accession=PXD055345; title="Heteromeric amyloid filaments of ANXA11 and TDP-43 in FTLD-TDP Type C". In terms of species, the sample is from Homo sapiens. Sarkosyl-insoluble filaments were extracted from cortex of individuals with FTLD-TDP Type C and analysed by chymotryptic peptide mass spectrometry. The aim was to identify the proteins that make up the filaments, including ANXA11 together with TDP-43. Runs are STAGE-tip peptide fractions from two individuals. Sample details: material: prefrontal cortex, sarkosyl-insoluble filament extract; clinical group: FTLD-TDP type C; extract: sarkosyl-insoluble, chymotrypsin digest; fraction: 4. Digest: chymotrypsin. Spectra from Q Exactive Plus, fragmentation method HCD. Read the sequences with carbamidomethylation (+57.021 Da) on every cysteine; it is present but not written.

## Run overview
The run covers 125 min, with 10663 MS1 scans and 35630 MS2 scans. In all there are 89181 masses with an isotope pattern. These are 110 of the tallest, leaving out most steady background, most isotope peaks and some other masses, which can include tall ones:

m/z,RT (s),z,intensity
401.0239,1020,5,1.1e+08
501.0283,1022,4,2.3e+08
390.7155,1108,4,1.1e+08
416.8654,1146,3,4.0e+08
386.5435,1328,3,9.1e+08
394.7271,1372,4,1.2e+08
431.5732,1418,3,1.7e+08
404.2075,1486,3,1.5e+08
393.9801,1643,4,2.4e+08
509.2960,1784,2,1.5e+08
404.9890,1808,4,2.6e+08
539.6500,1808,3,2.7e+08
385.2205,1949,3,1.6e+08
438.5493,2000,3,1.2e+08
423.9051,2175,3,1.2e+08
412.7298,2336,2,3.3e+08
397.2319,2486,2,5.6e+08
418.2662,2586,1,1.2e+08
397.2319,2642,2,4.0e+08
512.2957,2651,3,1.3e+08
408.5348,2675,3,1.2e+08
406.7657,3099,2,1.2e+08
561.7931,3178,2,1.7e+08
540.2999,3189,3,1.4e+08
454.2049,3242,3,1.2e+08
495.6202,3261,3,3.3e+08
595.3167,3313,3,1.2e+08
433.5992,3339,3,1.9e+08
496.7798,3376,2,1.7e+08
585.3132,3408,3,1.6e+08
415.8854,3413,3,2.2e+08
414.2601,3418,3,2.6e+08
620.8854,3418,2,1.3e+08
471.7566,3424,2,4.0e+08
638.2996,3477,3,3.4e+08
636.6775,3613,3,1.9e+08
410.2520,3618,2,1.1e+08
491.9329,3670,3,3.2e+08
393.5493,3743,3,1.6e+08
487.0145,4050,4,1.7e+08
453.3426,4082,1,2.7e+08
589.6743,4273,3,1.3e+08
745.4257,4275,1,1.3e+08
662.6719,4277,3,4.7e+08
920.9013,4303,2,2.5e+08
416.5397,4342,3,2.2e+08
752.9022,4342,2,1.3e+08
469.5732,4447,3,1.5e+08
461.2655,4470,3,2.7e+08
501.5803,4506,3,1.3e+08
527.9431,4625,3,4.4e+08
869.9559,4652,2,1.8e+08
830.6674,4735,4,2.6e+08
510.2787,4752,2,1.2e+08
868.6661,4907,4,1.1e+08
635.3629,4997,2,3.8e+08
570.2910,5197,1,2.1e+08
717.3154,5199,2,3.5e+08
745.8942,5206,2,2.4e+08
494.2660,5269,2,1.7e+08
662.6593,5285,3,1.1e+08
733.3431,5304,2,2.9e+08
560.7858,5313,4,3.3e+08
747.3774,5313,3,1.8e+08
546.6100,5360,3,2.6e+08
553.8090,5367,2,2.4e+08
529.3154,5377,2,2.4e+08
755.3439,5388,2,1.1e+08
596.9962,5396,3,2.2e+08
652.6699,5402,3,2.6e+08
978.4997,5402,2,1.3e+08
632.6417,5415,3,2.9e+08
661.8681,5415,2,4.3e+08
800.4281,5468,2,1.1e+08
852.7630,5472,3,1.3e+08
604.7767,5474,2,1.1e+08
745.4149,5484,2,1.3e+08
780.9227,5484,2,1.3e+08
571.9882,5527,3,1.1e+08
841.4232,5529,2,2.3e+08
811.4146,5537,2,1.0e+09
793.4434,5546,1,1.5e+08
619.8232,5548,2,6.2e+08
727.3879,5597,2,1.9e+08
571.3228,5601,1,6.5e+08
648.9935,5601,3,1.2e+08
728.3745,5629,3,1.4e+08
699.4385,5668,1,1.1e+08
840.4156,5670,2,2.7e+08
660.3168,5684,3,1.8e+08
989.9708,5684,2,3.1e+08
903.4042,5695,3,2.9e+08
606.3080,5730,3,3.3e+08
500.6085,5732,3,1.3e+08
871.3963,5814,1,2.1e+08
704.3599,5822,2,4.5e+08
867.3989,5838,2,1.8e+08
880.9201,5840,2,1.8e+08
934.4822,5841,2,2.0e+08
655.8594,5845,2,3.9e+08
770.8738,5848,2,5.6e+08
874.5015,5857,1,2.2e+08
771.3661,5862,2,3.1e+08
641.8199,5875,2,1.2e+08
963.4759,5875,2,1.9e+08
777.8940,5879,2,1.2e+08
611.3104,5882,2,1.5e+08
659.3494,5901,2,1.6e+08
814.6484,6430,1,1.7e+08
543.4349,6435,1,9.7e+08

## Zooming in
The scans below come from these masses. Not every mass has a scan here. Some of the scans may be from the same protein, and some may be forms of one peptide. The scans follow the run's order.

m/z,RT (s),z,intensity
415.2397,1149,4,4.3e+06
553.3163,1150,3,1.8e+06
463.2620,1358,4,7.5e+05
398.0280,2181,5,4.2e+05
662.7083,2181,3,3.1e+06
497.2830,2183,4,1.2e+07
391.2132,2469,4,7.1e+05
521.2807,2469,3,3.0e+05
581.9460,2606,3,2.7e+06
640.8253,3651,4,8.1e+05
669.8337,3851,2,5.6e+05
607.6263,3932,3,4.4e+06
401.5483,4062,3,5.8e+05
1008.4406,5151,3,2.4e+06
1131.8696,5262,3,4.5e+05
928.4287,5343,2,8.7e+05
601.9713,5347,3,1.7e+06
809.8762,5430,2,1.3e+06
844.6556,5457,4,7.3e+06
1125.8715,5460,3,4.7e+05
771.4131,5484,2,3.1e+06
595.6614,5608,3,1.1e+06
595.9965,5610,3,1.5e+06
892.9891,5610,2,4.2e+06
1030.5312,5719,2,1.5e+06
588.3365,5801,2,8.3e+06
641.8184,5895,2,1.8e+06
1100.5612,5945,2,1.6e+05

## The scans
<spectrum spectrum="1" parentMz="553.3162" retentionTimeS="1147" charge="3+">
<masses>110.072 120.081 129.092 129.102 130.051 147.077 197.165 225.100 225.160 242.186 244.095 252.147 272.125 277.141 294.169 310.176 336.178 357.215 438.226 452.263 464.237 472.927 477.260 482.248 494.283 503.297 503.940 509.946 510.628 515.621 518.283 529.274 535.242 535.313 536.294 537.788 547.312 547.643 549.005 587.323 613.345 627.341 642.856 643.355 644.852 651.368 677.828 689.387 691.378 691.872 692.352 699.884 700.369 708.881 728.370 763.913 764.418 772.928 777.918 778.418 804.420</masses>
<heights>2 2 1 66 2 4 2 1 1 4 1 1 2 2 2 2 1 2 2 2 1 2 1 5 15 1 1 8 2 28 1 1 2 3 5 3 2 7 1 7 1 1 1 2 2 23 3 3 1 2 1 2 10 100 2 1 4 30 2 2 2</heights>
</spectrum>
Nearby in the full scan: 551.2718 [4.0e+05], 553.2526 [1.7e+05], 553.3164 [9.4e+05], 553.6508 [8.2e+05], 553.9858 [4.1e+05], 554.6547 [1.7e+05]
Fragment ions: 147.08 -> y1 +Q; 503.30 -> y4 +RSI; 252.15 -> y4(2+); 689.39 -> y6 +SV; 804.42 -> y7 +D; 537.79 -> y9(2+) +NR; 587.32 -> y10(2+) +V; 651.37 -> y11(2+) +K; 708.88 -> y12(2+) +D; 772.93 -> y13(2+) +K; 515.62 -> y13(3+); 242.19 -> b2 +IK; 357.22 -> b3 +D; 699.88 -> b12(2+); 130.05 -> y1-17; 529.27 -> y9-17(2+); 642.86 -> y11-17(2+); 700.37 -> y12-17(2+); 763.91 -> y13-18(2+); 764.42 -> y13-17(2+); 225.16 -> b2-17; 691.38 -> b12-17(2+); 547.31 -> p-18(3+); 547.64 -> p-17(3+)
Possible sequences:
1. IKDKVNRDSVRSIQ 0.99
Source protein: Carnitine O-acetyltransferase (CRAT, P43155)

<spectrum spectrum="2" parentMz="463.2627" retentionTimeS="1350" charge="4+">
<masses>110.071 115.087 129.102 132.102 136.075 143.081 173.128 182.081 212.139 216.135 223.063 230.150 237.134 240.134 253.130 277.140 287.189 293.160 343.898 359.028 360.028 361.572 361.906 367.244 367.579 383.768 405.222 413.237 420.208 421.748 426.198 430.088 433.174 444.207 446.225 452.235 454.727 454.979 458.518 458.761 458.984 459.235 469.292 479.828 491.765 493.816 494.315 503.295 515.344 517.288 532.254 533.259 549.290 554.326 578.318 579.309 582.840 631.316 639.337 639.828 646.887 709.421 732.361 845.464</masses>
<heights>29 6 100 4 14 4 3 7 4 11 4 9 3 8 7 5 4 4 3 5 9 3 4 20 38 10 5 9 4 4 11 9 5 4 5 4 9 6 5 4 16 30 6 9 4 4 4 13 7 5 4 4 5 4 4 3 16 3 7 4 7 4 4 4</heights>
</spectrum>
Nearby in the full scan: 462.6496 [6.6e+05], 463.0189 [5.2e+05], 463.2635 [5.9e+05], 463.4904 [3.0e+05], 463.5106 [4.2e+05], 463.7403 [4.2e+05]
Fragment ions: 182.08 -> y1 +Y; 433.17 -> y3 +HN; 532.25 -> y4 +V; 631.32 -> y5 +V; 732.36 -> y6 +T; 845.46 -> y7 +I; 491.77 -> y8(2+) +H; 639.34 -> y11(2+) +PPT; 216.14 -> b2 +SK; 287.19 -> b5(2+) +TKK; 503.30 -> b9(2+); 709.42 -> b13(2+); 458.76 -> p-18(4+); 110.07 -> imm H; 136.08 -> imm Y
Possible sequences:
1. SKTKKPPTHITVVHNY 0.99
Source protein: Carnitine O-acetyltransferase (CRAT, P43155)

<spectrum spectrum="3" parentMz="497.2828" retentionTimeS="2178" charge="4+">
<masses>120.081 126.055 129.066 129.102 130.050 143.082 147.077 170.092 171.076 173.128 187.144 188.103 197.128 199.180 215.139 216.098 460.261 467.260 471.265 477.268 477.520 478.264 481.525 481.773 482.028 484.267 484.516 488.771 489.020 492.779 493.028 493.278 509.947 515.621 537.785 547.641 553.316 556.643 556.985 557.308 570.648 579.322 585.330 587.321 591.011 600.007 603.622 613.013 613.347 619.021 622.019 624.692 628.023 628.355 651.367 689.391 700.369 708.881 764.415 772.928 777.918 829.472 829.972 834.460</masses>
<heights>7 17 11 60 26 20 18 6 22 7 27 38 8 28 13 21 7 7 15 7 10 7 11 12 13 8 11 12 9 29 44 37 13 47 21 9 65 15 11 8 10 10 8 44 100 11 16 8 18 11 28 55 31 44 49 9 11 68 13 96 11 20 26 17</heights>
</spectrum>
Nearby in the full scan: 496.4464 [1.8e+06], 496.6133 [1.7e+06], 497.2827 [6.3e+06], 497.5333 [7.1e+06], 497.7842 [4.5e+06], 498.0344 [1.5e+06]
Compared with scan 1, this peptide measures about 328.18 Da heavier. The peaks in common include that scan's y1, y6, y9(2+), y10(2+), y11(2+), y12(2+), y13(2+) and y13(3+).
Fragment ions: 147.08 -> y1 +Q; 689.39 -> y6; 537.79 -> y9(2+) +NRD; 587.32 -> y10(2+) +V; 651.37 -> y11(2+) +K; 708.88 -> y12(2+) +D; 772.93 -> y13(2+) +K; 515.62 -> y13(3+); 829.47 -> y14(2+) +I; 553.32 -> y14(3+); 591.01 -> y15(3+) +L; 624.69 -> y16(3+) +T; 216.10 -> b2 +NT; 129.07 -> y1-18; 130.05 -> y1-17; 585.33 -> y5-17; 700.37 -> y12-17(2+); 764.42 -> y13-17(2+); 188.10 -> a2; 492.78 -> p-18(4+); 493.03 -> p-17(4+); 187.14 -> int TL-28; 197.13 -> int TL-18; 215.14 -> int TL; 493.28 -> p-17(4+) isotope; 829.97 -> y14(2+) isotope
Possible sequences:
1. NTLIKDKVNRDSVRSIQ 0.99
Source protein: Carnitine O-acetyltransferase (CRAT, P43155)

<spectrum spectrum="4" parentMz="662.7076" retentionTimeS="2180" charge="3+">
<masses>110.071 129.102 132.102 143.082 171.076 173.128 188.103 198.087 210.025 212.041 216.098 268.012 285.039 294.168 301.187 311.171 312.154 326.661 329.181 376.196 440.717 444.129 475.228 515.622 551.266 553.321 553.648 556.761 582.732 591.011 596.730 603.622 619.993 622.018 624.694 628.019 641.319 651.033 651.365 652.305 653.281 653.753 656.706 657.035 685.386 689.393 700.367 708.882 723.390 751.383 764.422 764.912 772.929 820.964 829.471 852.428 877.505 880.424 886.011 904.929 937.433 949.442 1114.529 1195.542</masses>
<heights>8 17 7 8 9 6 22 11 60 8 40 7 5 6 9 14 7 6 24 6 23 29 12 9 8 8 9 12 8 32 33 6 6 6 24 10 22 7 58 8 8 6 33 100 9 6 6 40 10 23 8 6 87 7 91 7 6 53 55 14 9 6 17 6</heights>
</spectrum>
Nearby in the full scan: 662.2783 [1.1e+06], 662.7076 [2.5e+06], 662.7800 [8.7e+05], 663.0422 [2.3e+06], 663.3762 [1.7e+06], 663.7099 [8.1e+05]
The same neutral mass as scan 3, at another charge and at about the same time. Shared peaks include that scan's b2, y6, y11(2+), y12(2+), y13(2+), y14(2+), y15(3+) and y16(3+).
Fragment ions: 689.39 -> y6; 651.37 -> y11(2+); 708.88 -> y12(2+) +D; 772.93 -> y13(2+) +K; 829.47 -> y14(2+) +I; 886.01 -> y15(2+) +L; 591.01 -> y15(3+); 624.69 -> y16(3+) +T; 216.10 -> b2 +NT; 329.18 -> b3 +L; 685.39 -> b6 +IKD; 700.37 -> y12-17(2+); 764.42 -> y13-17(2+); 820.96 -> y14-17(2+); 877.51 -> y15-17(2+); 198.09 -> b2-18; 311.17 -> b3-18; 312.15 -> b3-17; 188.10 -> a2; 301.19 -> a3; 656.71 -> p-18(3+); 657.04 -> p-17(3+)
Possible sequences:
1. NTLIKDKVNRDSVRSIQ 0.90
Source protein: Carnitine O-acetyltransferase (CRAT, P43155)

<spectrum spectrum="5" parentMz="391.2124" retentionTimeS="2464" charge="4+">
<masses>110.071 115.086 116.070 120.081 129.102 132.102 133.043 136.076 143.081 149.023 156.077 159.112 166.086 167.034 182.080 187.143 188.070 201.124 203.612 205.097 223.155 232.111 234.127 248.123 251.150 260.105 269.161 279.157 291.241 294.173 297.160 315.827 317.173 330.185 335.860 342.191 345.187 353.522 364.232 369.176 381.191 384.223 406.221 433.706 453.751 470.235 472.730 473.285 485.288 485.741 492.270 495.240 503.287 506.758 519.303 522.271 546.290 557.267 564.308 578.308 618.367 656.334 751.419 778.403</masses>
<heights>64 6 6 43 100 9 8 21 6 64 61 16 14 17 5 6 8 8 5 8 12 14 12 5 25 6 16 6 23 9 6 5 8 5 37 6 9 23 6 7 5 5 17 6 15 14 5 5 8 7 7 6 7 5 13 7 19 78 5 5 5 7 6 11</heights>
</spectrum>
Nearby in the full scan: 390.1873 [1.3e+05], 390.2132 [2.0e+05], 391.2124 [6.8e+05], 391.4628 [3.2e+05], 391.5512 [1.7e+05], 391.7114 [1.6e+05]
Fragment ions: 156.08 -> y1 +H; 269.16 -> y2 +I; 406.22 -> y3 +H; 203.61 -> y3(2+); 136.08 -> y3(3+); 519.30 -> y4 +I; 618.37 -> y5 +V; 778.40 -> y6 +C; 453.75 -> y7(2+) +K; 503.29 -> y8(2+) +V; 335.86 -> y8(3+); 492.27 -> y12(3+); 345.19 -> b3 +STR; 557.27 -> b5 +PD; 656.33 -> b6 +V; 472.73 -> b8(2+) +KC; 522.27 -> b9(2+) +V; 251.15 -> y2-18; 364.23 -> int IHI; 470.24 -> int TRPD; 110.07 -> imm H; 133.04 -> imm C(cam)
Possible sequences:
1. STRPDVKCVIHIH 0.99
Source protein: Gamma-adducin (ADD3, Q9UEY8)

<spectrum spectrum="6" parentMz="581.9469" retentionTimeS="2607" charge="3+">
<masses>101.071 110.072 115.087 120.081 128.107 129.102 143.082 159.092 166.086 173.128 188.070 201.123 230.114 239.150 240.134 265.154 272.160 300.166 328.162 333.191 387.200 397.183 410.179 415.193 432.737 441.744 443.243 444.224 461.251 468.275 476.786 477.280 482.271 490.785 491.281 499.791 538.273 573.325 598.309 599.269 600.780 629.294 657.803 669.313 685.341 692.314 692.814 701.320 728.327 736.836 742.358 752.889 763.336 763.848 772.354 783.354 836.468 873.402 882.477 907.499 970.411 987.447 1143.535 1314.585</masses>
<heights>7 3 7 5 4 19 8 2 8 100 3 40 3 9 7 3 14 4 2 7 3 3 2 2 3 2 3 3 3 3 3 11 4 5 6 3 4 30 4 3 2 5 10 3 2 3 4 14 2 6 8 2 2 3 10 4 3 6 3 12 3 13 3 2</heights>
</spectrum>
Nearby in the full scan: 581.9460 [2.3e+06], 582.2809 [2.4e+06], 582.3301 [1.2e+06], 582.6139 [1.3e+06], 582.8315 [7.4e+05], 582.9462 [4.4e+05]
Fragment ions: 333.19 -> y2 +KW; 461.25 -> y3 +Q; 598.31 -> y4 +H; 685.34 -> y5 +S; 742.36 -> y6 +G; 873.40 -> y7 +M; 987.45 -> y8 +N; 1143.54 -> y10 +GV; 600.78 -> y11(2+) +G; 629.29 -> y12(2+) +G; 1314.59 -> y13 +G; 657.80 -> y13(2+); 701.32 -> y14(2+) +S; 736.84 -> y15(2+) +A; 772.35 -> y16(2+) +A; 201.12 -> b2 +TV; 272.16 -> b3 +A; 443.24 -> y3-18; 444.22 -> y3-17; 970.41 -> y8-17; 692.31 -> y14-18(2+); 692.81 -> y14-17(2+); 728.33 -> y15-17(2+); 763.85 -> y16-17(2+); 173.13 -> a2; 115.09 -> int AA-28; 143.08 -> int AA; 230.11 -> int AAS; 328.16 -> int GGVN; 410.18 -> int GSHQ; 101.07 -> imm Q; 110.07 -> imm H; 159.09 -> imm W
Possible sequences:
1. TVAASGGGGVNMGSHQKW 0.99
Source protein: Gamma-adducin (ADD3, Q9UEY8)

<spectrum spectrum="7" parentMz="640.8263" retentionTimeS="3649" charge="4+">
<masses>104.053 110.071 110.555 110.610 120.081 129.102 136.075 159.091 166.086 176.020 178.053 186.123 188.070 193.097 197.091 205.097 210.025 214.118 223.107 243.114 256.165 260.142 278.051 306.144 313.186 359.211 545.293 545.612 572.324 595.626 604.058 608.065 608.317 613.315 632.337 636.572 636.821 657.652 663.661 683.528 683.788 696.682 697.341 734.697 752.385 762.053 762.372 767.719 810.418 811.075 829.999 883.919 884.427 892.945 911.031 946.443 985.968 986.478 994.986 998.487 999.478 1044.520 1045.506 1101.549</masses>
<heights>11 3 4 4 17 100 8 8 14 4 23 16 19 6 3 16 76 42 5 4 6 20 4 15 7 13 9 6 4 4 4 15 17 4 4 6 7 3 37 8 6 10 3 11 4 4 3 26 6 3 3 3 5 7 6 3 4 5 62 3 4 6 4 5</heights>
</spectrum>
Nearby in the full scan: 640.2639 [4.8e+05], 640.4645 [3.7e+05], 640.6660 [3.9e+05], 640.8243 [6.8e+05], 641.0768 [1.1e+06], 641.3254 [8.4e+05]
Fragment ions: 205.10 -> y1 +W; 306.14 -> y2 +T; 994.99 -> y17(2+); 663.66 -> y17(3+); 1044.52 -> y18(2+) +V; 696.68 -> y18(3+); 1101.55 -> y19(2+) +N; 734.70 -> y19(3+); 767.72 -> y20(3+) +V; 810.42 -> y21(3+) +K; 608.07 -> y21(4+); 260.14 -> b2 +MK; 359.21 -> b3 +V; 572.32 -> b5 +NV; 752.39 -> b20(3+); 986.48 -> y17-17(2+); 243.11 -> b2-17; 998.49 -> b18-18(2+); 636.57 -> p-17(4+); 313.19 -> int VNV; 104.05 -> imm M; 159.09 -> imm W; 608.32 -> y21(4+) isotope; 636.82 -> p-17(4+) isotope
Possible sequences:
1. MKVNVPEESRN(deam)GETSPRTKITW 0.70
2. none of these 0.30
Source protein: Gamma-adducin (ADD3, Q9UEY8), if the peptide is right

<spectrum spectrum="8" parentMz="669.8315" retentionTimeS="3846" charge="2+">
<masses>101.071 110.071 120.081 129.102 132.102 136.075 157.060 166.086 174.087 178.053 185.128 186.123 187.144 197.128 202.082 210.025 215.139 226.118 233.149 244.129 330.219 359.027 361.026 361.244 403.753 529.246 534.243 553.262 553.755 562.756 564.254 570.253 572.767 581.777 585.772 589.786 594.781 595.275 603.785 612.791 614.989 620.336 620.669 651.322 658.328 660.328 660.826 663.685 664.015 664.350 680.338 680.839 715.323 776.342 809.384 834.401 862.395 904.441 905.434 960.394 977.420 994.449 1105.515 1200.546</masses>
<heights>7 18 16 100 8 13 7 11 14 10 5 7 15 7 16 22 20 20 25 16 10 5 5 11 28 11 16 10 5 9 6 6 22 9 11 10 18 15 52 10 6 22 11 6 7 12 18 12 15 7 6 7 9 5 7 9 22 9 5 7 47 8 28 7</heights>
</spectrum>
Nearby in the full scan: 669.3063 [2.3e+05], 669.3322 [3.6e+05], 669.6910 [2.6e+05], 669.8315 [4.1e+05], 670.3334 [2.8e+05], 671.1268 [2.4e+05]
Fragment ions: 132.10 -> y1 +L; 233.15 -> y2 +T; 361.24 -> y3 +K; 202.08 -> b2 +NS; 529.25 -> b5 +GNR; 715.32 -> b6 +W; 862.40 -> b7 +F; 977.42 -> b8 +D; 1105.52 -> b9 +K; 553.26 -> b9(2+); 603.79 -> b10(2+) +T; 215.14 -> y2-18; 960.39 -> b8-17; 594.78 -> b10-18(2+); 595.28 -> b10-17(2+); 174.09 -> a2; 834.40 -> a7; 660.33 -> p-18(2+); 120.08 -> imm F; 660.83 -> p-18(2+) isotope
Possible sequences:
1. NSGNRWFDKTL with an M+1 precursor 0.99
Source protein: Carnitine O-acetyltransferase (CRAT, P43155)

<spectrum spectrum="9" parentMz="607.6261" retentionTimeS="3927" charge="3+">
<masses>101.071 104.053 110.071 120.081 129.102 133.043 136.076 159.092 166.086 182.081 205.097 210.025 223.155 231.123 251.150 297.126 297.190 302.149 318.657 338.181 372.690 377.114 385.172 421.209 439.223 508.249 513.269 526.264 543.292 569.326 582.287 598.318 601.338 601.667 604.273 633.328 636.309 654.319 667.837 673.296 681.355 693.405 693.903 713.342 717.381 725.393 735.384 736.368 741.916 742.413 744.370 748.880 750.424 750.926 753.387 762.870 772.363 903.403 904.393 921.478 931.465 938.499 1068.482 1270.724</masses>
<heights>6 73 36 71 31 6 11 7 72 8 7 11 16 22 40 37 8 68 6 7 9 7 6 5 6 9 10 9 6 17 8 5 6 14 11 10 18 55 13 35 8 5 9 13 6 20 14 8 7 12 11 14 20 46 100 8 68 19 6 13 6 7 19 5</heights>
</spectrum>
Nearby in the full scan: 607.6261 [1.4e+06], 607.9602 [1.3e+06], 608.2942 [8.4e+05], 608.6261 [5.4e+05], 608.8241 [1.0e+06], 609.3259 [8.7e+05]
Fragment ions: 166.09 -> y1 +F; 297.13 -> y2 +M; 1068.48 -> y9; 251.15 -> b2 +HL; 338.18 -> b3 +S; 526.26 -> b5 +TS; 654.32 -> b6 +Q; 753.39 -> b7 +V; 921.48 -> b9 +PA; 633.33 -> b12(2+) +KTD; 713.34 -> b13(2+) +C; 762.87 -> b14(2+) +V; 508.25 -> b5-18; 636.31 -> b6-18; 318.66 -> b6-18(2+); 735.38 -> b7-18; 223.16 -> a2; 725.39 -> a7; 297.19 -> int PAK; 377.11 -> int TDC; 513.27 -> int PAKTD; 673.30 -> int PAKTDC; 101.07 -> imm Q; 104.05 -> imm M; 110.07 -> imm H; 120.08 -> imm F; 133.04 -> imm C(cam)
Possible sequences:
1. HLSTSQVPAKTDCVMF 0.99
Source protein: Carnitine O-acetyltransferase (CRAT, P43155)

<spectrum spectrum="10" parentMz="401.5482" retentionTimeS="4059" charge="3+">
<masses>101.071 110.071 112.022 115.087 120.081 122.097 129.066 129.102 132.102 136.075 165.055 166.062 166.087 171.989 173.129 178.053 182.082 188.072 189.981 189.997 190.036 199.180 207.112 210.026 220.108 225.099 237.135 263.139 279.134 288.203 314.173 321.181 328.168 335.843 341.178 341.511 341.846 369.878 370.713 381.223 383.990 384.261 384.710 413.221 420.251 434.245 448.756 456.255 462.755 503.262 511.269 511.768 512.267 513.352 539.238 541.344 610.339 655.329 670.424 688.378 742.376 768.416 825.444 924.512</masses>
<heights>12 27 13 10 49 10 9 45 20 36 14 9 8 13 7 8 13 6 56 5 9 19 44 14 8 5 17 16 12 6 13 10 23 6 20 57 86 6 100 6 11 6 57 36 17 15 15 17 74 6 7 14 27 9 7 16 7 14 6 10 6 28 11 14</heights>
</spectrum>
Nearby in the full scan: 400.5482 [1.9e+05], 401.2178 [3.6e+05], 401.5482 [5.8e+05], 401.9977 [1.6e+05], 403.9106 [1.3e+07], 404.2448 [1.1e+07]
Fragment ions: 182.08 -> y1 +Y; 279.13 -> y2 +P; 237.14 -> b2 +VH; 655.33 -> b5 +DRF; 328.17 -> b5(2+); 768.42 -> b6 +L; 384.71 -> b6(2+); 434.25 -> b7(2+) +V; 924.51 -> b8 +G; 462.76 -> b8(2+); 110.07 -> imm H; 120.08 -> imm F; 136.08 -> imm Y
Possible sequences:
1. VHDRFLVGPY 0.99
Source protein: Ras-related protein Rab-24 (RAB24, Q969Q5)

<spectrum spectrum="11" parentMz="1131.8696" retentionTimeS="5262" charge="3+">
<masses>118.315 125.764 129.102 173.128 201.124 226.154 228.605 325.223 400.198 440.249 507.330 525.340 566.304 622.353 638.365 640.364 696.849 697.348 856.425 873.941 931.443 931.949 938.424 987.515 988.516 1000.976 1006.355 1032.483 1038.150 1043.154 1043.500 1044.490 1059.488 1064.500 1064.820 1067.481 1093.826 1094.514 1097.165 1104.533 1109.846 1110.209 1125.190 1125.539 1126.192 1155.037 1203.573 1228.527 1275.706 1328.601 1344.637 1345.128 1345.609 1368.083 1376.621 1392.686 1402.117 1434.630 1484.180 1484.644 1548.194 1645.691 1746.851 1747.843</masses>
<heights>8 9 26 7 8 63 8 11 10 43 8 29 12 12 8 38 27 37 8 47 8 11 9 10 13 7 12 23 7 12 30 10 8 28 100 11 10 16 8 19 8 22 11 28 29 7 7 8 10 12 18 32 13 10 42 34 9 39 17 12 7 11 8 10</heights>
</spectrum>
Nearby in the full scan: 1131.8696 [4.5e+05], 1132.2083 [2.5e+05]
Fragment ions: 566.30 -> y4; 938.42 -> y7 +NEE; 1392.69 -> y11; 696.85 -> y11(2+); 1746.85 -> y15; 873.94 -> y15(2+); 931.44 -> y16(2+) +D; 1032.48 -> y18(2+) +SD; 1376.62 -> y24(2+); 1064.50 -> y28(3+); 201.12 -> b2 +LS; 525.34 -> b5 +PKV; 640.36 -> b6 +D; 507.33 -> b5-18; 622.35 -> b6-18; 1155.04 -> b22-17(2+); 173.13 -> a2; 1125.19 -> p-18(3+); 1125.54 -> p-17(3+); 325.22 -> int PKV; 440.25 -> int PKVD; 697.35 -> y11(2+) isotope; 931.95 -> y16(2+) isotope; 1747.84 -> y15 isotope
Possible sequences:
1. LSPKVDPSLM(ox)EDSDDGPSLPTKQNEEFRPF with an M+2 precursor 0.90
Source protein: Protein RER1 (RER1, O15258)

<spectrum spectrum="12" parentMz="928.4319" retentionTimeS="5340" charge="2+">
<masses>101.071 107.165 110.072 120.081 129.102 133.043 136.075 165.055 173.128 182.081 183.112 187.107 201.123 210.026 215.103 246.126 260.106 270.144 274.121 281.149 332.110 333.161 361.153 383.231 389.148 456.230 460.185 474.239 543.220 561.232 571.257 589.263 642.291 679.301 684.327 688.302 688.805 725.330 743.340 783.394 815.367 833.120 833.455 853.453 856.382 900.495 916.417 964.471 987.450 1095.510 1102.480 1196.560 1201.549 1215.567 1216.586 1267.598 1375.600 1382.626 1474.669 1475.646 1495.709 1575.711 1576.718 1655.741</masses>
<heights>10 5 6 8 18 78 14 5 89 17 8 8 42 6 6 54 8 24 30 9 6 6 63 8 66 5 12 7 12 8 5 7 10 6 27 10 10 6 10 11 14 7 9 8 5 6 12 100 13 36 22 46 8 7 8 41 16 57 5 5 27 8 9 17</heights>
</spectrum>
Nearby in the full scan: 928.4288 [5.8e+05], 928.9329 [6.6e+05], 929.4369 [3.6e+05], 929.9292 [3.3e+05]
Fragment ions: 182.08 -> y1 +Y; 281.15 -> y2 +V; 964.47 -> y8; 1095.51 -> y9 +M; 1196.56 -> y10 +T; 1267.60 -> y11 +A; 1382.63 -> y12 +D; 1495.71 -> y13 +L; 1655.74 -> y14 +C; 201.12 -> b2 +TV; 361.15 -> b3 +C; 474.24 -> b4 +L; 589.26 -> b5 +D; 1575.71 -> b14; 183.11 -> b2-18; 456.23 -> b4-18; 571.26 -> b5-18; 642.29 -> b6-18; 743.34 -> b7-18; 173.13 -> a2; 333.16 -> a3; 187.11 -> int VS; 215.10 -> int DV; 246.13 -> int CL-28; 260.11 -> int VC; 274.12 -> int CL; 332.11 -> int SED; 389.15 -> int CLD; 460.19 -> int CLDA; 684.33 -> int PRVSED; 133.04 -> imm C(cam); 136.08 -> imm Y; 1576.72 -> b14 isotope
Possible sequences:
1. TVCLDATMPRVSEDVY 0.99
Source protein: Carnitine O-acetyltransferase (CRAT, P43155)

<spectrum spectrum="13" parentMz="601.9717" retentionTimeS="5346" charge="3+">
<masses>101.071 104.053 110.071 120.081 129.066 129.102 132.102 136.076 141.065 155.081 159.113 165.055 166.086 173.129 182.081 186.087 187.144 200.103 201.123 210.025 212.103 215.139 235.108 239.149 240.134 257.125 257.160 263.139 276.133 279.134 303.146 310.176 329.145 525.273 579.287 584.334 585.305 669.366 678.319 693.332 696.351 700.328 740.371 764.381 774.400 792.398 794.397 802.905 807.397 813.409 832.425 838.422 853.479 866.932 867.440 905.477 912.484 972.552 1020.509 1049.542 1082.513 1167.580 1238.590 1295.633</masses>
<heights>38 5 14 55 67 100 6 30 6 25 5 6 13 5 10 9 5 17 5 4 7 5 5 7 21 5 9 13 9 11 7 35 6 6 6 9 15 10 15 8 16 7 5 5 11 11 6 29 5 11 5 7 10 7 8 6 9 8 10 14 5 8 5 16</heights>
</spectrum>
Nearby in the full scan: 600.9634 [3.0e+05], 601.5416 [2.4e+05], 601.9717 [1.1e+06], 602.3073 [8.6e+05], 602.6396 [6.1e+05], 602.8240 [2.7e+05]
Fragment ions: 182.08 -> y1 +Y; 310.18 -> y2 +K; 585.31 -> y4 +FQ; 700.33 -> y5 +D; 813.41 -> y6 +L; 912.48 -> y7 +V; 1049.54 -> y8 +H; 525.27 -> y8(2+); 696.35 -> y11(2+) +DNL; 774.40 -> y13(2+) +GV; 802.91 -> y14(2+) +G; 838.42 -> y15(2+) +A; 866.93 -> y16(2+) +G; 129.07 -> b2 +AG; 200.10 -> b3 +A; 257.13 -> b4 +G; 794.40 -> y14-17(2+); 101.07 -> a2; 186.09 -> int GAG; 257.16 -> int QK; 276.13 -> int FQ; 329.15 -> int VDN; 110.07 -> imm H; 120.08 -> imm F; 136.08 -> imm Y; 867.44 -> y16(2+) isotope
Possible sequences:
1. AGAGGVDNLHVLDFQKY 0.99
Source protein: Gamma-adducin (ADD3, Q9UEY8)

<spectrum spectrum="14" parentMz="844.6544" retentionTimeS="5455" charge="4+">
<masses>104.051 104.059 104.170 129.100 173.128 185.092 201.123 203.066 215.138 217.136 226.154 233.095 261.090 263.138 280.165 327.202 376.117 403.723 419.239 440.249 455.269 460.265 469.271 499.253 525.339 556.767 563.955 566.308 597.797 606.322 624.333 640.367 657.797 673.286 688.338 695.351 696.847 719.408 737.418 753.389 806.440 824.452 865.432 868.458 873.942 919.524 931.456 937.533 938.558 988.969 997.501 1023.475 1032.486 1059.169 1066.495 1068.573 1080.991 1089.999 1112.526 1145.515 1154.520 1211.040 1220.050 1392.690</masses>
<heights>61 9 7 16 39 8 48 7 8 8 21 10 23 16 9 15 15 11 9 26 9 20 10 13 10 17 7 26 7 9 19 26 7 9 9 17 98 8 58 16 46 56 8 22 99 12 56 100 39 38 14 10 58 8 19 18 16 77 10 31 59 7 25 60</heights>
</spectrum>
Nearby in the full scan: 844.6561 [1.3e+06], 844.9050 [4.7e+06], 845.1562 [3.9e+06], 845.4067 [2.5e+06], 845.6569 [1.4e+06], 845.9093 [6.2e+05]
Fragment ions: 263.14 -> y2 +PF; 419.24 -> y3 +R; 566.31 -> y4 +F; 695.35 -> y5 +E; 1066.50 -> y8 +QNE; 597.80 -> y9(2+) +K; 1392.69 -> y11 +PT; 696.85 -> y11(2+); 753.39 -> y12(2+) +L; 563.96 -> y14(3+) +PS; 873.94 -> y15(2+) +G; 931.46 -> y16(2+) +D; 988.97 -> y17(2+) +D; 1032.49 -> y18(2+) +S; 1090.00 -> y19(2+) +D; 1154.52 -> y20(2+) +E; 1220.05 -> y21(2+) +M; 1059.17 -> y28(3+); 201.12 -> b2 +LS; 525.34 -> b5 +PKV; 640.37 -> b6 +D; 737.42 -> b7 +P; 824.45 -> b8 +S; 937.53 -> b9 +L; 469.27 -> b9(2+); 1068.57 -> b10 +M; 688.34 -> y11-17(2+); 865.43 -> y15-17(2+); 1023.48 -> y18-18(2+); 1080.99 -> y19-18(2+); 1145.52 -> y20-18(2+); 1211.04 -> y21-18(2+); 280.17 -> b3-18; 719.41 -> b7-18; 806.44 -> b8-18; 403.72 -> b8-18(2+); 919.52 -> b9-18; 460.27 -> b9-18(2+); 173.13 -> a2; 185.09 -> int SP; 203.07 -> int DS; 226.15 -> int PK; 233.10 -> int ME-28; 261.09 -> int ME; 327.20 -> int PTK; 376.12 -> int MED; 440.25 -> int PKVD; 624.33 -> int PKVDPS; 673.29 -> int PSLMED; 104.05 -> imm M
Possible sequences:
1. LSPKVDPSLMEDSDDGPSLPTKQNEEFRPF 0.99
Source protein: Protein RER1 (RER1, O15258)

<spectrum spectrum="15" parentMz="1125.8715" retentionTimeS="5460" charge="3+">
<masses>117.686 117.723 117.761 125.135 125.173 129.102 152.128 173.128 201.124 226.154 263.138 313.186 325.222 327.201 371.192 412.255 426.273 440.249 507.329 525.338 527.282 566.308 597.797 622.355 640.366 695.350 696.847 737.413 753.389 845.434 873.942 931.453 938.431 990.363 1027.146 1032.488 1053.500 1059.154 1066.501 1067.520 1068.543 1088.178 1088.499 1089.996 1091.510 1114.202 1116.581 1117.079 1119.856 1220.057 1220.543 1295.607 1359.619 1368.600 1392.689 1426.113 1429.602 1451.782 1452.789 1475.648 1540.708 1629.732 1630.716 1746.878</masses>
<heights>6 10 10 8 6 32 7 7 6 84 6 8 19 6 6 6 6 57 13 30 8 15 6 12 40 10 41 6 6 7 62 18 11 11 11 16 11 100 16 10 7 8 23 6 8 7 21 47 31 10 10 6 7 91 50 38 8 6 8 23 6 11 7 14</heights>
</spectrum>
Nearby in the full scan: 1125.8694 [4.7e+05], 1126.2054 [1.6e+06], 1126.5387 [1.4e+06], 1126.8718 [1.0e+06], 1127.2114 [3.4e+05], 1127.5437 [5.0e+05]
Same neutral mass as scan 14, at another charge and at about the same time. The peaks in common include scan 14's y11, y11(2+), y12(2+), y15(2+), y16(2+), y18(2+), y19(2+) and y21(2+).
Fragment ions: 263.14 -> y2 +PF; 566.31 -> y4 +FR; 695.35 -> y5 +E; 938.43 -> y7 +NE; 1066.50 -> y8 +Q; 597.80 -> y9(2+) +K; 1392.69 -> y11 +PT; 696.85 -> y11(2+); 753.39 -> y12(2+) +L; 845.43 -> y14(2+) +PS; 1746.88 -> y15 +G; 873.94 -> y15(2+); 931.45 -> y16(2+) +D; 1032.49 -> y18(2+) +SD; 1090.00 -> y19(2+) +D; 1220.06 -> y21(2+) +ME; 1426.11 -> y25(2+); 1475.65 -> y26(2+) +V; 1088.18 -> y29(3+) +SPK; 201.12 -> b2 +LS; 426.27 -> b4 +PK; 525.34 -> b5 +V; 640.37 -> b6 +D; 737.41 -> b7 +P; 1629.73 -> b15; 1091.51 -> b21(2+); 1359.62 -> y24-18(2+); 507.33 -> b5-18; 622.36 -> b6-18; 1295.61 -> b12-17; 173.13 -> a2; 1119.86 -> p-18(3+); 226.15 -> int PK; 313.19 -> int SPK; 325.22 -> int PKV; 327.20 -> int PTK; 412.26 -> int SPKV; 440.25 -> int PKVD
Possible sequences:
1. LSPKVDPSLMEDSDDGPSLPTKQNEEFRPF 0.99
Source protein: Protein RER1 (RER1, O15258)

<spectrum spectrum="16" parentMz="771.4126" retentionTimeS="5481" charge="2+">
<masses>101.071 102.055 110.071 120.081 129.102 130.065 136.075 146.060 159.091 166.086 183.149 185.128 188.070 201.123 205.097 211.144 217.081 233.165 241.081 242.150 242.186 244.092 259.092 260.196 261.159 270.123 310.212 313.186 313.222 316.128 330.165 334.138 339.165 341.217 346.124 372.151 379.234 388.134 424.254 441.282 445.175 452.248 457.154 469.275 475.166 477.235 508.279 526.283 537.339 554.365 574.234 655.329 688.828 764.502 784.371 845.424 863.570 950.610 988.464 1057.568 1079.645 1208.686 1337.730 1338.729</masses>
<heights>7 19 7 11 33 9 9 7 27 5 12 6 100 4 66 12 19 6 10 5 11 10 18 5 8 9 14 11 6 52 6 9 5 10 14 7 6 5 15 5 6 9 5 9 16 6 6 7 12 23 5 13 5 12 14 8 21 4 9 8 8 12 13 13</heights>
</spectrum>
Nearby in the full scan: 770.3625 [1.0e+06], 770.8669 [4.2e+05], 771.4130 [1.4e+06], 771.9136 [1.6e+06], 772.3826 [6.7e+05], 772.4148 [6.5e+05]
Fragment ions: 205.10 -> y1 +W; 334.14 -> y2 +E; 988.46 -> y8; 242.19 -> b2 +LK; 313.22 -> b3 +A; 554.37 -> b5 +LQ; 764.50 -> b7 +PI; 863.57 -> b8 +V; 950.61 -> b9 +S; 1079.65 -> b10 +E; 1208.69 -> b11 +E; 1337.73 -> b12 +E; 316.13 -> y2-18; 445.18 -> y3-18; 537.34 -> b5-17; 310.21 -> int PIV; 313.19 -> int ALQ; 346.12 -> int SEE; 388.13 -> int EEE; 441.28 -> int KALQ; 475.17 -> int SEEE; 526.28 -> int PIVSE; 655.33 -> int PIVSEE; 101.07 -> imm Q; 102.06 -> imm E; 159.09 -> imm W; 1338.73 -> b12 isotope
Possible sequences:
1. LKALQPIVSEEEW 0.98
Source protein: Carnitine O-acetyltransferase (CRAT, P43155)

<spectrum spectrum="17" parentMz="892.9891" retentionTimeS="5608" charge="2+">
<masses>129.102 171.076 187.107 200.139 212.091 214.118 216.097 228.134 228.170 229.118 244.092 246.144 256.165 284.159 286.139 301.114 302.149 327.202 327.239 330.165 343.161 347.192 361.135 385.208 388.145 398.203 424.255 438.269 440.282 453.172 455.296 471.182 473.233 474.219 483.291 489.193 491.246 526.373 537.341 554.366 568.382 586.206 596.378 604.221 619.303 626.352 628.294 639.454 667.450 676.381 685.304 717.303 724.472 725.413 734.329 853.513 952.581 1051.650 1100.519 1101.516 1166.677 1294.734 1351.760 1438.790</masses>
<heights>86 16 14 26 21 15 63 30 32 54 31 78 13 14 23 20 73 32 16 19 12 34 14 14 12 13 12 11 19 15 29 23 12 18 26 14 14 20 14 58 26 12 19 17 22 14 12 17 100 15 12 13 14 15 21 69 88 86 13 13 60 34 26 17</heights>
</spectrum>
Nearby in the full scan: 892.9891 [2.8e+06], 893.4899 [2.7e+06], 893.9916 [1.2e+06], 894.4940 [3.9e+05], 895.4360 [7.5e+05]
Fragment ions: 246.14 -> y2 +NL; 347.19 -> y3 +T; 491.25 -> y5 +GS; 619.30 -> y6 +Q; 734.33 -> y7 +D; 228.17 -> b2 +VK; 327.24 -> b3 +V; 554.37 -> b5 +NI; 667.45 -> b6 +I; 724.47 -> b7 +G; 853.51 -> b8 +E; 952.58 -> b9 +V; 1051.65 -> b10 +V; 1166.68 -> b11 +D; 1294.73 -> b12 +Q; 1351.76 -> b13 +G; 676.38 -> b13(2+); 1438.79 -> b14 +S; 228.13 -> y2-18; 229.12 -> y2-17; 330.17 -> y3-17; 473.23 -> y5-18; 474.22 -> y5-17; 717.30 -> y7-17; 1100.52 -> y11-18; 424.26 -> b4-17; 537.34 -> b5-17; 526.37 -> a5; 639.45 -> a6; 214.12 -> int VN; 216.10 -> int TN; 244.09 -> int DQ; 286.14 -> int GEV; 301.11 -> int DQG; 327.20 -> int VNI; 343.16 -> int VDQ; 385.21 -> int GEVV; 388.15 -> int DQGS; 455.30 -> int KVNI; 1101.52 -> y11-18 isotope
Possible sequences:
1. VKVNIIGEVVDQGSTNL 0.95
Source protein: Gamma-adducin (ADD3, Q9UEY8)

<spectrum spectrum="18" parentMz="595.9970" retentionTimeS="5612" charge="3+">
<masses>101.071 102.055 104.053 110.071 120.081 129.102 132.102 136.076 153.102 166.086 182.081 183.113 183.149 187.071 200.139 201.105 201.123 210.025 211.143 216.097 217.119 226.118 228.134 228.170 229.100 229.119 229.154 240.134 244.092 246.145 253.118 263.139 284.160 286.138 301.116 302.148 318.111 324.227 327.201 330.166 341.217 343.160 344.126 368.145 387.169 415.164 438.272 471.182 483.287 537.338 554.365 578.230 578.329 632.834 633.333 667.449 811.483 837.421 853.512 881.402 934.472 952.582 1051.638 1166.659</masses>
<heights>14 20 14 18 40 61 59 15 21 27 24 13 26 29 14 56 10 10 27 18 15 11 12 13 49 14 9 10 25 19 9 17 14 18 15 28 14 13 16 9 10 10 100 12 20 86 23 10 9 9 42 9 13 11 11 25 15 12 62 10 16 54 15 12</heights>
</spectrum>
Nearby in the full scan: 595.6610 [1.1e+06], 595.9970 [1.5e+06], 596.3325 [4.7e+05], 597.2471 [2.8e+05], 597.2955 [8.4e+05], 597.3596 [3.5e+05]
Fragment ions: 132.10 -> y1 +L; 246.15 -> y2 +N; 228.17 -> b2 +VK; 554.37 -> b5 +VNI; 667.45 -> b6 +I; 853.51 -> b8 +GE; 952.58 -> b9 +V; 228.13 -> y2-18; 229.12 -> y2-17; 330.17 -> y3-17; 211.14 -> b2-17; 537.34 -> b5-17; 286.14 -> int GEV; 301.12 -> int DQG; 327.20 -> int VNI; 341.22 -> int NII; 343.16 -> int VDQ; 101.07 -> imm Q; 102.06 -> imm E
Possible sequences:
1. VKVNIIGEVVDQGSTNL with an M+1 precursor 0.99
Source protein: Gamma-adducin (ADD3, Q9UEY8)

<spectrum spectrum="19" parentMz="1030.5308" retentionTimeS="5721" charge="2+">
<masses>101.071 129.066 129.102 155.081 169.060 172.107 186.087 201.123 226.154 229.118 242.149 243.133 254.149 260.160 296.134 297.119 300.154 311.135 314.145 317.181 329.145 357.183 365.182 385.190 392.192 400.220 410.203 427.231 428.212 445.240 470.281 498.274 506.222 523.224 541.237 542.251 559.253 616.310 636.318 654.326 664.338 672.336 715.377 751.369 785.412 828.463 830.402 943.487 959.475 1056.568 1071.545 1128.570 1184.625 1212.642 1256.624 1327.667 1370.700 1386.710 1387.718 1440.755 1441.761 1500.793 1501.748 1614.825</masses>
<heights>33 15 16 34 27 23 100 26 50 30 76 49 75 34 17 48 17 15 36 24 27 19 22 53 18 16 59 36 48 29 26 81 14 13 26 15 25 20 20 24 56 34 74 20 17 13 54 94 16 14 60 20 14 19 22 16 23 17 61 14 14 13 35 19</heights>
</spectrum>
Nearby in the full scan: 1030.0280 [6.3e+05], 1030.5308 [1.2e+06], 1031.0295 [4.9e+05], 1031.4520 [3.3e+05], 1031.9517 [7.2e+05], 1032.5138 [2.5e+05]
Fragment ions: 260.16 -> y2 +QL; 317.18 -> y3 +G; 445.24 -> y4 +Q; 1387.72 -> y12; 1500.79 -> y13 +L; 329.15 -> b4; 428.21 -> b5 +V; 559.25 -> b6 +M; 672.34 -> b7 +L; 1386.71 -> b13; 751.37 -> b14(2+) +D; 1614.83 -> b15 +L; 242.15 -> y2-18; 243.13 -> y2-17; 300.15 -> y3-17; 427.23 -> y4-18; 1370.70 -> y12-17; 311.14 -> b4-18; 410.20 -> b5-18; 541.24 -> b6-18; 654.33 -> b7-18; 400.22 -> a5; 254.15 -> int PGV; 314.15 -> int QGQ; 385.19 -> int PGVM; 470.28 -> int MLPK; 498.27 -> int PGVML; 616.31 -> int PKQDF; 715.38 -> int PKQDFV; 101.07 -> imm Q
Possible sequences:
1. SSPGVMLPKQDFVDLQGQL with an M+1 precursor 0.99
Source protein: Carnitine O-acetyltransferase (CRAT, P43155)

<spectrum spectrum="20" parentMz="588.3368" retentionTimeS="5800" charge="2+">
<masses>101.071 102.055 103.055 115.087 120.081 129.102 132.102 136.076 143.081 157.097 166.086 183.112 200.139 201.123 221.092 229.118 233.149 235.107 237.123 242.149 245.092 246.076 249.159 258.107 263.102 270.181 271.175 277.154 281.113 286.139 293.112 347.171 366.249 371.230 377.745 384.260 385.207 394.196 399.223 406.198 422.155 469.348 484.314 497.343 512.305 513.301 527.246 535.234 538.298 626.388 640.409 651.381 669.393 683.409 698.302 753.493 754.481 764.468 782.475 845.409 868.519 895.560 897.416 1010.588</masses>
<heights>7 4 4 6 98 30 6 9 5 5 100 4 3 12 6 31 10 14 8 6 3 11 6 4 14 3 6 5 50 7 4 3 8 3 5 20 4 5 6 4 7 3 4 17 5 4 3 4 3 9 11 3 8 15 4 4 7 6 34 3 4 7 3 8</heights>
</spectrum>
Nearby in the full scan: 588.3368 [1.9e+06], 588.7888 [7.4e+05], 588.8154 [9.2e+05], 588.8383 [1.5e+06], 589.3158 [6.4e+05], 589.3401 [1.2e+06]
Fragment ions: 166.09 -> y1 +F; 281.11 -> y2 +D; 394.20 -> y3 +L; 143.08 -> b2 +AA; 271.18 -> b3 +K; 384.26 -> b4 +L; 497.34 -> b5 +I; 626.39 -> b6 +E; 683.41 -> b7 +G; 782.48 -> b8 +V; 895.56 -> b9 +L; 1010.59 -> b10 +D; 263.10 -> y2-18; 366.25 -> b4-18; 764.47 -> b8-18; 115.09 -> a2; 469.35 -> a5; 754.48 -> a8; 129.10 -> int GV-28; 157.10 -> int GV; 200.14 -> int AK; 201.12 -> int LD-28; 229.12 -> int LD; 270.18 -> int GVL; 286.14 -> int EGV; 385.21 -> int GVLD; 399.22 -> int IEGV; 484.31 -> int KLIE; 102.06 -> imm E; 120.08 -> imm F
Possible sequences:
1. AAKLIEGVLDF 0.99
Source protein: Carnitine O-acetyltransferase (CRAT, P43155)

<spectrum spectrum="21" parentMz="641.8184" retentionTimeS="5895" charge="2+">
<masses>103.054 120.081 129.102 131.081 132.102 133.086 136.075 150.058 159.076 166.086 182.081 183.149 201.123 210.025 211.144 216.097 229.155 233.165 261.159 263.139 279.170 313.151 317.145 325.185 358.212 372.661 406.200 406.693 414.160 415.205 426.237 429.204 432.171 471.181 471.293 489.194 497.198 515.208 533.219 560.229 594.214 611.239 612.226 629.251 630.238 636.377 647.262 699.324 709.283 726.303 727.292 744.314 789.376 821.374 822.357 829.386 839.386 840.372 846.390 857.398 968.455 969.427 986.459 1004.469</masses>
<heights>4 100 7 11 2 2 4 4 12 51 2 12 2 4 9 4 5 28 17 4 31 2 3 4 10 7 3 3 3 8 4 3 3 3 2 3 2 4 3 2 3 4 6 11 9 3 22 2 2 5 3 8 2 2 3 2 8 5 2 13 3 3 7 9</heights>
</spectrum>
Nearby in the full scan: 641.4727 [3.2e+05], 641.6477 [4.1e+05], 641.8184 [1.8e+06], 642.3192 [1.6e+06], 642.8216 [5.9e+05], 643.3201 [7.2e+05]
Fragment ions: 166.09 -> y1 +F; 279.17 -> y2 +L; 426.24 -> y3 +F; 636.38 -> y5 +PI; 159.08 -> b2 +SA; 216.10 -> b3 +G; 317.15 -> b4 +T; 432.17 -> b5 +D; 533.22 -> b6 +T; 647.26 -> b7 +N; 744.31 -> b8 +P; 857.40 -> b9 +I; 1004.47 -> b10 +F; 261.16 -> y2-18; 414.16 -> b5-18; 515.21 -> b6-18; 629.25 -> b7-18; 630.24 -> b7-17; 726.30 -> b8-18; 727.29 -> b8-17; 839.39 -> b9-18; 840.37 -> b9-17; 986.46 -> b10-18; 131.08 -> a2; 183.15 -> int PI-28; 211.14 -> int PI; 313.15 -> int TNP; 325.19 -> int NPI; 358.21 -> int PIF; 471.29 -> int PIFL; 120.08 -> imm F
Possible sequences:
1. SAGTDTNPIFLF 0.99
Source protein: RB1-inducible coiled-coil protein 1 (RB1CC1, Q8TDY2)

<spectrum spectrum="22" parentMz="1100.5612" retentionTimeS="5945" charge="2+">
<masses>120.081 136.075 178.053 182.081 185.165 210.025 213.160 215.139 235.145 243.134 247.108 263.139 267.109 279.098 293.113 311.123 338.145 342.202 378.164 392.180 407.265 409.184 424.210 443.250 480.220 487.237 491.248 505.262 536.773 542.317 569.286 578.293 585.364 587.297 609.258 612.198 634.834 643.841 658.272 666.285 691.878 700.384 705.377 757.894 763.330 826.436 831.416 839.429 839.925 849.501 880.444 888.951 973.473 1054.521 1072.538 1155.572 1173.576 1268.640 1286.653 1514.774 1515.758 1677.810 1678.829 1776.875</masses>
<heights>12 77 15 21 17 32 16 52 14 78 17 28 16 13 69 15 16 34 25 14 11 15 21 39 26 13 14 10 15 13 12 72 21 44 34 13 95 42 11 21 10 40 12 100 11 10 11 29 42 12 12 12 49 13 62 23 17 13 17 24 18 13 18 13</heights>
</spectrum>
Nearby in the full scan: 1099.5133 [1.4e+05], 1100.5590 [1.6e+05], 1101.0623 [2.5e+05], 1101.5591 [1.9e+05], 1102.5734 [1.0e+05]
Fragment ions: 182.08 -> y1 +Y; 311.12 -> y2 +E; 424.21 -> y3 +I; 267.11 -> b2 +EH; 338.15 -> b3 +A; 409.18 -> b4 +A; 480.22 -> b5 +A; 609.26 -> b6 +E; 666.29 -> b7 +G; 763.33 -> b8 +P; 973.47 -> b10 +PI; 487.24 -> b10(2+); 1072.54 -> b11 +V; 536.77 -> b11(2+); 1173.58 -> b12 +T; 587.30 -> b12(2+); 1286.65 -> b13 +L; 643.84 -> b13(2+); 700.38 -> b14(2+) +L; 1514.77 -> b15 +D; 757.89 -> b15(2+); 839.43 -> b16(2+) +Y; 888.95 -> b17(2+) +V; 293.11 -> y2-18; 505.26 -> y4-18; 1054.52 -> b11-18; 1155.57 -> b12-18; 578.29 -> b12-18(2+); 1268.64 -> b13-18; 634.83 -> b13-18(2+); 185.17 -> int IV-28; 213.16 -> int IV; 215.14 -> int TL; 235.15 -> int YV-28; 243.13 -> int IE; 263.14 -> int YV; 279.10 -> int DY; 342.20 -> int LLD; 378.16 -> int DYV; 392.18 -> int LDY; 407.27 -> int PPIV; 443.25 -> int TLLD; 491.25 -> int LDYV; 136.08 -> imm Y; 839.93 -> b16(2+) isotope
Possible sequences:
1. EHAAAEGPPIVTLLDYVIEY 0.99
Source protein: Carnitine O-acetyltransferase (CRAT, P43155)

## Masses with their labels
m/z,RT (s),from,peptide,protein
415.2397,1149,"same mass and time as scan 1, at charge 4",IKDKVNRDSVRSIQ,CRAT
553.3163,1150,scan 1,IKDKVNRDSVRSIQ,CRAT
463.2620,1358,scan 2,SKTKKPPTHITVVHNY,CRAT
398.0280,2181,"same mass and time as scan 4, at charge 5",NTLIKDKVNRDSVRSIQ,CRAT
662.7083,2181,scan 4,NTLIKDKVNRDSVRSIQ,CRAT
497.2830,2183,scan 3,NTLIKDKVNRDSVRSIQ,CRAT
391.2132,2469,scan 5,STRPDVKCVIHIH,ADD3
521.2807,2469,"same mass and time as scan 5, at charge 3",STRPDVKCVIHIH,ADD3
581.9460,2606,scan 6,TVAASGGGGVNMGSHQKW,ADD3
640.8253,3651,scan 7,MKVNVPEESRN(deam)GETSPRTKITW (uncertain),"ADD3, if the peptide is right"
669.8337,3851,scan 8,NSGNRWFDKTL with an M+1 precursor,CRAT
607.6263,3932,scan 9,HLSTSQVPAKTDCVMF,CRAT
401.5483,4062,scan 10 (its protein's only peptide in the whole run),VHDRFLVGPY,RAB24 (rests on one peptide)
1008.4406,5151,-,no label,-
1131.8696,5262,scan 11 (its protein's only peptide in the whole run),LSPKVDPSLM(ox)EDSDDGPSLPTKQNEEFRPF with an M+2 precursor,RER1 (rests on one peptide)
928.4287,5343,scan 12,TVCLDATMPRVSEDVY,CRAT
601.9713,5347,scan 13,AGAGGVDNLHVLDFQKY,ADD3
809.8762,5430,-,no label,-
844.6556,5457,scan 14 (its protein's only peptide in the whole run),LSPKVDPSLMEDSDDGPSLPTKQNEEFRPF,RER1 (rests on one peptide)
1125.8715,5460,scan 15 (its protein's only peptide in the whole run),LSPKVDPSLMEDSDDGPSLPTKQNEEFRPF,RER1 (rests on one peptide)
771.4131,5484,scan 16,LKALQPIVSEEEW,CRAT
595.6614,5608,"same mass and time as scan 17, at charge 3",VKVNIIGEVVDQGSTNL,ADD3
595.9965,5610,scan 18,VKVNIIGEVVDQGSTNL with an M+1 precursor,ADD3
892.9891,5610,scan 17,VKVNIIGEVVDQGSTNL,ADD3
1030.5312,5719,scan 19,SSPGVMLPKQDFVDLQGQL with an M+1 precursor,CRAT
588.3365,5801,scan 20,AAKLIEGVLDF,CRAT
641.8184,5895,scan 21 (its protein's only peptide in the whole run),SAGTDTNPIFLF,RB1CC1 (rests on one peptide)
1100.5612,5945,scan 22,EHAAAEGPPIVTLLDYVIEY,CRAT

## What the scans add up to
- Scans 1, 2, 3, 4, 8, 9, 12, 16, 19, 20 and 22: 10 peptides of Carnitine O-acetyltransferase (CRAT, P43155). These scans cover residues 51-63, 118-136, 139-149, 194-209, 264-280, 285-300, 317-327, 342-361 and 550-565 of its 626 residues.
- Scans 5, 6, 13, 17 and 18: 4 peptides of Gamma-adducin (ADD3, Q9UEY8). These scans cover residues 190-206, 221-233, 325-341 and 347-364 of its 706 residues. Scan 7 may belong here too.